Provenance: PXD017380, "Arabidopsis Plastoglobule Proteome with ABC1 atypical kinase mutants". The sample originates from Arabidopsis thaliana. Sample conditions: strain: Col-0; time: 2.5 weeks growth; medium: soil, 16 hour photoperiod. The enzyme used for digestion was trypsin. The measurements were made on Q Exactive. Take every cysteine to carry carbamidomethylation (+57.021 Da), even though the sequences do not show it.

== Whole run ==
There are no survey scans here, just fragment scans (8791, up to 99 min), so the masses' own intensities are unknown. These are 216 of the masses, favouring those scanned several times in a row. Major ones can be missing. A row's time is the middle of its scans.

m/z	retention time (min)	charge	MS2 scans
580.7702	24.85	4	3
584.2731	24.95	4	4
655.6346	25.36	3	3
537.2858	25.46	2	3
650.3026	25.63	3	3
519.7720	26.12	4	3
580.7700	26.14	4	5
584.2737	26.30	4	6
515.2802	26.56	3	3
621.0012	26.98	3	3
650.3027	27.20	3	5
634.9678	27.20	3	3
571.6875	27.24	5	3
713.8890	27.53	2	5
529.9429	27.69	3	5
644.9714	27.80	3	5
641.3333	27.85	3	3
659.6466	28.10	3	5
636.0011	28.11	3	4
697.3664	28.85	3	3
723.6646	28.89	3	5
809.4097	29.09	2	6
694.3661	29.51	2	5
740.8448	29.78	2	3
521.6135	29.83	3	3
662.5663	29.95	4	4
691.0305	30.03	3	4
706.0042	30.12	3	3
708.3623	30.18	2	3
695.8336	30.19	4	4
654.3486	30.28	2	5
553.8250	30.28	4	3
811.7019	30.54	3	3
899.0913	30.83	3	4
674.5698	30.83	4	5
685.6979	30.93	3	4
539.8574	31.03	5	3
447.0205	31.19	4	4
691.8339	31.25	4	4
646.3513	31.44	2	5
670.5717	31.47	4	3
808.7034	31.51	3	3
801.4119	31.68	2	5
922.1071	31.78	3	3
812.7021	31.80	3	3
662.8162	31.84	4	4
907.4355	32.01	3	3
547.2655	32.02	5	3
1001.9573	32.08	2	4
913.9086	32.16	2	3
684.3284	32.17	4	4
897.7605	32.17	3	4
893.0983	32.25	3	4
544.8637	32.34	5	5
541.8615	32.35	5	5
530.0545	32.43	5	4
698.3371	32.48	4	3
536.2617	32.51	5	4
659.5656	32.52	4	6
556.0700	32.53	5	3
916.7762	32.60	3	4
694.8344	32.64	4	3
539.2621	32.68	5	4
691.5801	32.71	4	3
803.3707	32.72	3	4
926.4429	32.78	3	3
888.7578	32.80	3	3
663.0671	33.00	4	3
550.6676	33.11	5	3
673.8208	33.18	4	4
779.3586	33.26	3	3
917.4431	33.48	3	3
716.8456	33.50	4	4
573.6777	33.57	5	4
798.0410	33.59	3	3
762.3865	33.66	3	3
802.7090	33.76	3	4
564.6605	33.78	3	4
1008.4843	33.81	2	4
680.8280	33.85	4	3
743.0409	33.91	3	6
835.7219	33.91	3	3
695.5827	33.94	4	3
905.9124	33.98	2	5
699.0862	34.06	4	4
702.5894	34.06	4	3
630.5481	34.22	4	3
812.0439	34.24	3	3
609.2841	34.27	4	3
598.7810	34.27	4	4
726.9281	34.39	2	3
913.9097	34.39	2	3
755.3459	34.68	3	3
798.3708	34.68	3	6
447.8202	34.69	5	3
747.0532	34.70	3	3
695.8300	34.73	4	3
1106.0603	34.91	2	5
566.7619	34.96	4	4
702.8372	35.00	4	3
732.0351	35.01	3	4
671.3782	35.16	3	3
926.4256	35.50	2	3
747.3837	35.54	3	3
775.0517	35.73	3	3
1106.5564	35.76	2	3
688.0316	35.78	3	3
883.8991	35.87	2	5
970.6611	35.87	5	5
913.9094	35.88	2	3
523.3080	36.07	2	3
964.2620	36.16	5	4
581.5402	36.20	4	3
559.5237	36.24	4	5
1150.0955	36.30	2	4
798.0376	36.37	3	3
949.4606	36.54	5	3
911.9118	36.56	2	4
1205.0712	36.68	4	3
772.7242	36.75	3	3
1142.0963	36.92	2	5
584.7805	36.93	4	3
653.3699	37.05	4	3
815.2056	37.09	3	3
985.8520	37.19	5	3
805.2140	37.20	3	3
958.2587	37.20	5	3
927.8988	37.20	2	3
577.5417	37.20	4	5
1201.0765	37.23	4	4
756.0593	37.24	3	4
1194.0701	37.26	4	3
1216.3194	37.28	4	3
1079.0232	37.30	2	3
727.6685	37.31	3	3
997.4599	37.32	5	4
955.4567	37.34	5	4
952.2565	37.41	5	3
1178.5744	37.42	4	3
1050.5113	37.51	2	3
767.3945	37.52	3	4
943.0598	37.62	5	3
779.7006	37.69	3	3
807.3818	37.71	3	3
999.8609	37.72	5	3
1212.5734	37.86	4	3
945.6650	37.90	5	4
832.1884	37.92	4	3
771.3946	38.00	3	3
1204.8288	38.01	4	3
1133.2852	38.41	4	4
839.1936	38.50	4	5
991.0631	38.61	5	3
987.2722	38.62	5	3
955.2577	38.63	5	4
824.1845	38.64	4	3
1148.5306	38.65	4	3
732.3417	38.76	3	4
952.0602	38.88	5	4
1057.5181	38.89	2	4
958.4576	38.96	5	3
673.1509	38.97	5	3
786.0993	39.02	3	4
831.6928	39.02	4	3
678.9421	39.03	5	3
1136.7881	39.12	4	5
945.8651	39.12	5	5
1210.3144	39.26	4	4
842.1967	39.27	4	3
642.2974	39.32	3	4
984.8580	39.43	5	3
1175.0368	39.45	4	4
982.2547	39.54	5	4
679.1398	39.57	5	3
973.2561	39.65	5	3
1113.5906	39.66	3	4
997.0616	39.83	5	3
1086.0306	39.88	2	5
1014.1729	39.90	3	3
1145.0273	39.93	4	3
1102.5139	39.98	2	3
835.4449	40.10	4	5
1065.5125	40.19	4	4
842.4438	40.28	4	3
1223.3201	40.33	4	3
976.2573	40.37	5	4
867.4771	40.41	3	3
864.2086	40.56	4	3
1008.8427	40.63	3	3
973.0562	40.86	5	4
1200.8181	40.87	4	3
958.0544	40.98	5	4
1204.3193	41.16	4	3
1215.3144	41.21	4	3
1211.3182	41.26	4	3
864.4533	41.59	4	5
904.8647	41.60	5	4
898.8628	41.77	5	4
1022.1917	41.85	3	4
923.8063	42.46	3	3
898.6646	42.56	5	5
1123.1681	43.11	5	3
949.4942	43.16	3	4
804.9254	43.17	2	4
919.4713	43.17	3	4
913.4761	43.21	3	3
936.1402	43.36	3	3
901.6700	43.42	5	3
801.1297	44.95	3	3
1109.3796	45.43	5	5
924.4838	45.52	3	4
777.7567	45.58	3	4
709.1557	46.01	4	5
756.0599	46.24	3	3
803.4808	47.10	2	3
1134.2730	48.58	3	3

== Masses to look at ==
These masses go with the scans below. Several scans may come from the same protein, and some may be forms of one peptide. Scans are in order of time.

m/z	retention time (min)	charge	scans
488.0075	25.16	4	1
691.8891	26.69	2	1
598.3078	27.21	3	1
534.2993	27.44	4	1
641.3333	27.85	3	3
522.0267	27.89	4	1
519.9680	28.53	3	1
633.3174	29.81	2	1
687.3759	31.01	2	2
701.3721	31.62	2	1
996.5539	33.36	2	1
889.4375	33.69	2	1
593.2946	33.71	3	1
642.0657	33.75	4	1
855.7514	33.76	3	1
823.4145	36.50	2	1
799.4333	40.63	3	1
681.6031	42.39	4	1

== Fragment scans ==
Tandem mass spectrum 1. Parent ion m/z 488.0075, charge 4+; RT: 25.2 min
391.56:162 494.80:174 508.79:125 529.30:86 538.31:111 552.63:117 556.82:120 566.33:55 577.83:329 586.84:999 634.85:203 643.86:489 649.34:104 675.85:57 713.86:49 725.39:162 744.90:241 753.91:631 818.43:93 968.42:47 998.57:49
Fragment matches: 391.56 y10+++ | 494.80 y8++ | 529.30 y9-H2O++ | 538.31 y9++ | 577.83 y10-H2O++ | 586.84 y10++ | 634.85 y11-H2O++ | 643.86 y11++ | 725.39 y12++ | 744.90 y13-H2O++ | 753.91 y13++ | 818.43 y14++
Possible identities:
#1 VVDEGYNPSYGARPLRR: probable, 90%
From: Chaperone protein ClpC1, chloroplastic (CLPC1, Q9FI56)

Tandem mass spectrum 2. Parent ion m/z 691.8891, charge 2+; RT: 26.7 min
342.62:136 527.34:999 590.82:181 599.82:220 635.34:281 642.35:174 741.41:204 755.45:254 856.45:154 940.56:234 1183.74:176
Fragment matches: 527.34 y5 | 590.82 y11-H2O++ | 599.82 y11++ | 635.34 y12++ | 642.35 y6 | 741.41 b7 | 755.45 y7 | 856.45 b8 | 940.56 y9
Possible identities:
#1 LAEEGKLDPVVGR: confident, 99%
From: Chaperone protein ClpC1, chloroplastic (CLPC1, Q9FI56) (or a close relative)

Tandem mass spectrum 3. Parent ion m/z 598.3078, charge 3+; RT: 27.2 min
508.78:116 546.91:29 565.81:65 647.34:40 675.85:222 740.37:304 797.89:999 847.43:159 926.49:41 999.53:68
Compared with scan 1, the neutral mass is about 156.10 Da lighter. Shifted by that mass, divided by the ion's charge: scan 1's y10++ to 508.78 (y9++ here), y11++ to 565.81 (y10++ here), y12++ to 647.34 (y11++ here), y13++ to 675.85 (y12++ here), y14++ to 740.37 (y13++ here).
Fragment matches: 508.78 y9++ | 565.81 y10++ | 647.34 y11++ | 675.85 y12++ | 740.37 y13++ | 797.89 y14++ | 847.43 y15++ | 999.53 y9-NH3
Possible identities:
#1 VVDEGYNPSYGARPLR: probable, 90%
From: Chaperone protein ClpC1, chloroplastic (CLPC1, Q9FI56)

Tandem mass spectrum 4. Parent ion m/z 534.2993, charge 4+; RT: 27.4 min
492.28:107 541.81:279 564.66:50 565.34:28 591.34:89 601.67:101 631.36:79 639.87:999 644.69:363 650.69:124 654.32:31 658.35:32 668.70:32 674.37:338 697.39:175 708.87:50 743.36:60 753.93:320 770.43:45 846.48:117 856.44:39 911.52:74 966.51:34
Fragment matches: 492.28 y8++ | 541.81 y9++ | 564.66 y15+++ | 591.34 y10++ | 631.36 y11-NH3++ | 639.87 y11++ | 650.69 y17+++ | 674.37 y18+++ | 697.39 y12++ | 753.93 y13++ | 770.43 y6 | 846.48 y15++ | 856.44 b8 | 966.51 y8-NH3
Possible identities:
#1 LAEEGKLDPVVGRQPQIER: confident, 99%
From: Chaperone protein ClpC1, chloroplastic (CLPC1, Q9FI56) (or a close relative)

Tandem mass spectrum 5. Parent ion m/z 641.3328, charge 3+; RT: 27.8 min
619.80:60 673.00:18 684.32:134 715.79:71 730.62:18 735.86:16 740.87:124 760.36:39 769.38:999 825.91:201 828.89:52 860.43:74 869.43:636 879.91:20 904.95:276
Fragment matches: 735.86 b15-H2O++ | 740.87 y14++ | 760.36 y15-H2O++ | 769.38 y15++ | 825.91 y16++ | 860.43 y17-H2O++ | 869.43 y17++
Possible identities:
#1 ALSLGDSVCGMAAVRISSK: possible, 60%
From: Phytochrome A (PHYA, P14712), if the peptide is right

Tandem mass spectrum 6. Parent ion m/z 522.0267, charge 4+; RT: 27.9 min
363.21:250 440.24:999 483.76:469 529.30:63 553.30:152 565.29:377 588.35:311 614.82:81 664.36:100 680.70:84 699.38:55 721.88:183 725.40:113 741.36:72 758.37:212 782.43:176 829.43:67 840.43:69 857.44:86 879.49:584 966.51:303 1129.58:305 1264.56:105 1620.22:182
Fragment matches: 363.21 y6++ | 440.24 y8++ | 483.76 y9++ | 553.30 y15+++ | 565.29 y10++ | 588.35 y5 | 614.82 y11++ | 664.36 y12++ | 721.88 y13++ | 725.40 y6 | 741.36 b7-NH3 | 758.37 b7 | 782.43 y7 | 829.43 y15++ | 857.44 b8 | 879.49 y8 | 966.51 y9 | 1129.58 y10
Possible identities:
#1 NDVVSKDVVYSPGHNLSVR: confident, 99%
From: Probable carboxylesterase 4, mitochondrial (CXE4, Q9FX93)

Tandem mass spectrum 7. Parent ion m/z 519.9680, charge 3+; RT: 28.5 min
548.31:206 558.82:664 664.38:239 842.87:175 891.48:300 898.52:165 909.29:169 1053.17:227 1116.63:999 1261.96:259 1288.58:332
Fragment matches: 548.31 y5 | 558.82 y10++ | 891.48 y8 | 1116.63 y10
Possible identities:
#1 TLQVPKETINSISK: possible, 60%
From: Phosphoglucan, water dikinase, chloroplastic (GWD3, Q6ZY51), if the peptide is right

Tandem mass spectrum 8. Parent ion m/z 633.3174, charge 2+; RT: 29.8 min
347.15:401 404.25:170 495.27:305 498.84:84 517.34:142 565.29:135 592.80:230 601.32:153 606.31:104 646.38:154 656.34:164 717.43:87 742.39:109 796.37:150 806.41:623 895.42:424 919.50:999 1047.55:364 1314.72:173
Fragment matches: 404.25 y4 | 517.34 y5 | 601.32 precursor-CH4SO++ | 646.38 y6 | 806.41 y7 | 919.50 y8 | 1047.55 y9
Possible identities:
#1 M[+15.9949]AQLCELTGVK: confident, 99%
From: hypothetical protein (AT9943_LOCUS7852, A0A7G2EEC1)

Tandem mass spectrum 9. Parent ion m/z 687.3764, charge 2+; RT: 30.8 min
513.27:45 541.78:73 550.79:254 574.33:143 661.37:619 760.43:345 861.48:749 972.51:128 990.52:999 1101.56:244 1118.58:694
Fragment matches: 513.27 b5 | 550.79 y10-H2O++ | 574.33 y5 | 661.37 y6 | 760.43 y7 | 861.48 y8 | 990.52 y9 | 1101.56 y10-NH3 | 1118.58 y10
Possible identities:
#1 AAIQETVSATLNR: confident, 99%
From: Photosystem II stability/assembly factor HCF136, chloroplastic (HCF136, O82660)

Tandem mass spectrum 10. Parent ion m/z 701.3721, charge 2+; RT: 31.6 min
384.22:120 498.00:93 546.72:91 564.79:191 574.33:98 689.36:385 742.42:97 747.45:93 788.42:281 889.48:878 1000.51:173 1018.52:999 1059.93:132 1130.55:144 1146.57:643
Relative to scan 9, the neutral mass is about 27.99 Da heavier. Recurring here: scan 9's y5. Moved by the same mass: scan 9's y6 to 689.36, y7 to 788.42, y9 to 1018.52, y10 to 1146.57.
Fragment matches: 384.22 b4 | 564.79 y10-H2O++ | 574.33 y5 | 689.36 y6 | 788.42 y7 | 1018.52 y9 | 1146.57 y10
Possible identities:
#1 AAIQETVS[+27.9949]ATLNR: probable, 85%
From: Photosystem II stability/assembly factor HCF136, chloroplastic (HCF136, O82660)

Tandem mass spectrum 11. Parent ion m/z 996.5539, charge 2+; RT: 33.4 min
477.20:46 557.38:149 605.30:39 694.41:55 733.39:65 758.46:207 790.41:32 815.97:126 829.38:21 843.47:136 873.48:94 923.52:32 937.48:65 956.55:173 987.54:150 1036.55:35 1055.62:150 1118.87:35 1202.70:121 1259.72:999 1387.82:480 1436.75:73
Fragment matches: 477.20 b4 | 557.38 y5 | 605.30 b5 | 694.41 y13++ | 733.39 b6 | 758.46 y14++ | 790.41 b7 | 815.97 y15++ | 843.47 y8 | 873.48 y16++ | 937.48 b8 | 956.55 y9 | 987.54 precursor-H2O++ | 1036.55 b9 | 1055.62 y10 | 1202.70 y11 | 1259.72 y12 | 1387.82 y13
Possible identities:
#1 FVDDKKGFVLGNDGVLLR: confident, 99%
From: Photosystem II stability/assembly factor HCF136, chloroplastic (HCF136, O82660)

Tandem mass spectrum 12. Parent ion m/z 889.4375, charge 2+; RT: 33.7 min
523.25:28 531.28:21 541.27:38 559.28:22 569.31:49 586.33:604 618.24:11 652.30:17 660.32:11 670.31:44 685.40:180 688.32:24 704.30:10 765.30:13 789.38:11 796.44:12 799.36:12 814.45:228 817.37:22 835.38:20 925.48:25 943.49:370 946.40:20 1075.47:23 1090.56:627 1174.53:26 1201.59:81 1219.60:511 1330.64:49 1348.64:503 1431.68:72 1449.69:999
Fragment matches: 531.28 a6 | 541.27 b6-H2O | 559.28 b6 | 569.31 y5-NH3 | 586.33 y5 | 660.32 a7 | 670.31 b7-H2O | 685.40 y6 | 688.32 b7 | 814.45 y7 | 817.37 b8-H2O | 835.38 b8 | 925.48 y8-H2O | 943.49 y8 | 1075.47 b10-H2O | 1090.56 y9 | 1174.53 b11-H2O | 1201.59 y10-H2O | 1219.60 y10 | 1330.64 y11-H2O | 1348.64 y11 | 1431.68 y12-H2O | 1449.69 y12
Possible identities:
#1 GTGITEEFEEVPVQSR: confident, 99%
From: Photosystem II stability/assembly factor HCF136, chloroplastic (HCF136, O82660)

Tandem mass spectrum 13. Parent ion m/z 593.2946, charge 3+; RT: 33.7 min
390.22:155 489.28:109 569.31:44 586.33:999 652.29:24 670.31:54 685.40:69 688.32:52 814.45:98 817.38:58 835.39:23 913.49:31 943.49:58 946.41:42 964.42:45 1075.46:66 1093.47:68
Same neutral mass as scan 12, in a different charge state and at about the same time. Recurring here: that scan's b7, b8, y5, y6, y7 and y8.
Fragment matches: 390.22 y3 | 489.28 y4 | 569.31 y5-NH3 | 586.33 y5 | 670.31 b7-H2O | 685.40 y6 | 688.32 b7 | 814.45 y7 | 817.38 b8-H2O | 835.39 b8 | 943.49 y8 | 946.41 b9-H2O | 964.42 b9 | 1075.46 b10-H2O | 1093.47 b10
Possible identities:
#1 GTGITEEFEEVPVQSR: probable, 90%
From: Photosystem II stability/assembly factor HCF136, chloroplastic (HCF136, O82660)

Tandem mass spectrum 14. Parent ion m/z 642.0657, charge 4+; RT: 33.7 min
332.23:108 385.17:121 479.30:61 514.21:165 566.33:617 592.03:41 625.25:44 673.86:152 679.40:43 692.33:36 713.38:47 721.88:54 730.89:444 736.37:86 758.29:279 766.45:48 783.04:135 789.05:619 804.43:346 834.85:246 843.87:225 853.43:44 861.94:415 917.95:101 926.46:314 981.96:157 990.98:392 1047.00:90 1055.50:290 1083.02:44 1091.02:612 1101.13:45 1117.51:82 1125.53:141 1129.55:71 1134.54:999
Fragment matches: 332.23 y3 | 385.17 internal PSAE | 479.30 y4 | 514.21 internal PSAEE | 566.33 y5 | 673.86 y11++ | 721.88 y12-H2O++ | 730.89 y12++ | 766.45 y7 | 789.05 y20+++ | 804.43 y13++ | 853.43 y14-NH3++ | 861.94 y14++ | 917.95 y15-NH3++ | 926.46 y15++ | 990.98 y16++ | 1047.00 y17-NH3++ | 1055.50 y17++ | 1091.02 y18++ | 1117.51 b19++ | 1125.53 y19-H2O++ | 1134.54 y19++
Possible identities:
#1 SIPSAEEEDFNYRFNSISFKGK: confident, 99%
From: Photosystem II stability/assembly factor HCF136, chloroplastic (HCF136, O82660)

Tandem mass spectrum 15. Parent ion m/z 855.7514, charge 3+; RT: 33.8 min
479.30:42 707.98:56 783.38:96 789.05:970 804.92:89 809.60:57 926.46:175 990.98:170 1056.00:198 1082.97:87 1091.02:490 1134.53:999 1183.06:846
The same neutral mass as scan 14, in a different charge state and at about the same time. Shared peaks include scan 14's y4, y15++, y16++, y18++ and y19++.
Fragment matches: 479.30 y4 | 926.46 y15++ | 990.98 y16++ | 1091.02 y18++ | 1134.53 y19++ | 1183.06 y20++
Possible identities:
#1 SIPSAEEEDFNYRFNSISFKGK: probable, 90%
From: Photosystem II stability/assembly factor HCF136, chloroplastic (HCF136, O82660)

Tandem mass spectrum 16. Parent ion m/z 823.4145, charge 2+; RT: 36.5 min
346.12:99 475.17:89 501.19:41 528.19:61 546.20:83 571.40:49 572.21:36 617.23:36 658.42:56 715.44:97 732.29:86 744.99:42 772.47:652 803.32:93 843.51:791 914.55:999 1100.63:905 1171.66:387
Fragment matches: 346.12 b3 | 475.17 b4 | 528.19 b5-H2O | 546.20 b5 | 571.40 y5 | 658.42 y6 | 715.44 y7 | 732.29 b6 | 772.47 y8 | 803.32 b7 | 843.51 y9 | 914.55 y10 | 1100.63 y11 | 1171.66 y12
Possible identities:
#1 SEEEAWAAGGSGILLR: confident, 99%
From: Photosystem II stability/assembly factor HCF136, chloroplastic (HCF136, O82660)

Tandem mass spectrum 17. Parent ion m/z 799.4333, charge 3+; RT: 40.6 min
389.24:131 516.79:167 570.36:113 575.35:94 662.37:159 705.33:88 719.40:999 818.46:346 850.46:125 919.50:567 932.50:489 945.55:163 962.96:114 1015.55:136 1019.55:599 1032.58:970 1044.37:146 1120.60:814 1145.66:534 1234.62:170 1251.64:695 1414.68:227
Fragment matches: 389.24 y3 | 516.79 b9++ | 575.35 y5 | 662.37 y6 | 719.40 y7 | 818.46 y8 | 919.50 b8 | 932.50 y9 | 1015.55 b9-NH3 | 1019.55 y10 | 1032.58 b9 | 1120.60 y11 | 1145.66 b10 | 1234.62 y12-NH3 | 1251.64 y12
Possible identities:
#1 TVDFKNTLLIMTSNVGSSVIEK: confident, 99%
From: Chaperone protein ClpC1, chloroplastic (CLPC1, Q9FI56) (or a close relative)

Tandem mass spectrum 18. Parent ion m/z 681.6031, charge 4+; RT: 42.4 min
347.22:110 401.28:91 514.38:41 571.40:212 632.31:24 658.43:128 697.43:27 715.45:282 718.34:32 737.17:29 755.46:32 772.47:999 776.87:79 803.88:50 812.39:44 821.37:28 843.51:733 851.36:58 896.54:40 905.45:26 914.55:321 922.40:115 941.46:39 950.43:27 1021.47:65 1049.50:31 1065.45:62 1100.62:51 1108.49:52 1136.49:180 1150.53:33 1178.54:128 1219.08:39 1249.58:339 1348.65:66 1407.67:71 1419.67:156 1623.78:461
Compared with scan 16, the neutral mass is about 1077.57 Da heavier. The peaks in common include scan 16's y5, y6, y7, y8, y9, y10 and y11. Moved by the same mass: that scan's b5 to 1623.78 (b15 here).
Fragment matches: 401.28 y3 | 514.38 y4 | 571.40 y5 | 658.43 y6 | 697.43 y7-H2O | 715.45 y7 | 772.47 y8 | 776.87 b14++ | 803.88 b15-NH3++ | 812.39 b15++ | 843.51 y9 | 896.54 y10-H2O | 914.55 y10 | 1100.62 y11 | 1623.78 b15
Possible identities:
#1 GFGILDVGYRSEEEAWAAGGSGILLR: probable, 90%
From: Photosystem II stability/assembly factor HCF136, chloroplastic (HCF136, O82660)

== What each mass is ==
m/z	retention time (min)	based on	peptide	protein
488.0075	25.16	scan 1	VVDEGYNPSYGARPLRR	CLPC1
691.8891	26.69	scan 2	LAEEGKLDPVVGR	CLPC1 (or a close relative)
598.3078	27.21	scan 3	VVDEGYNPSYGARPLR	CLPC1
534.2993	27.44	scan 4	LAEEGKLDPVVGRQPQIER	CLPC1 (or a close relative)
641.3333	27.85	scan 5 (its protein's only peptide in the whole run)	ALSLGDSVCGMAAVRISSK (uncertain)	PHYA, if the peptide is right (rests on one peptide)
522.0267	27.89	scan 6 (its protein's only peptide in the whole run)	NDVVSKDVVYSPGHNLSVR	CXE4 (rests on one peptide)
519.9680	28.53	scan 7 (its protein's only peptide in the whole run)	TLQVPKETINSISK (uncertain)	GWD3, if the peptide is right (rests on one peptide)
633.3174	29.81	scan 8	M[+15.9949]AQLCELTGVK	hypothetical protein (A0A7G2EEC1)
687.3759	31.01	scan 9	AAIQETVSATLNR	HCF136
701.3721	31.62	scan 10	AAIQETVS[+27.9949]ATLNR	HCF136
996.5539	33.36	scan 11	FVDDKKGFVLGNDGVLLR	HCF136
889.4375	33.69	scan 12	GTGITEEFEEVPVQSR	HCF136
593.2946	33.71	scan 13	GTGITEEFEEVPVQSR	HCF136
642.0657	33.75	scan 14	SIPSAEEEDFNYRFNSISFKGK	HCF136
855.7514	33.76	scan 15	SIPSAEEEDFNYRFNSISFKGK	HCF136
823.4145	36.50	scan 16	SEEEAWAAGGSGILLR	HCF136
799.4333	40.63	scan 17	TVDFKNTLLIMTSNVGSSVIEK	CLPC1 (or a close relative)
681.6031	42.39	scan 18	GFGILDVGYRSEEEAWAAGGSGILLR	HCF136

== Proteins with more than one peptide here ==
- Scans 1, 2, 3, 4 and 17: 5 peptides of Chaperone protein ClpC1, chloroplastic (CLPC1, Q9FI56). These scans cover residues 267-285, 746-767 and 854-870 of its 929 residues. 3 of the peptides could also come from a close relative.
- Scans 9, 10, 11, 12, 13, 14, 15, 16 and 18: 6 peptides of Photosystem II stability/assembly factor HCF136, chloroplastic (HCF136, O82660). These scans cover residues 134-155, 221-233, 316-357 and 383-400 of its 403 residues.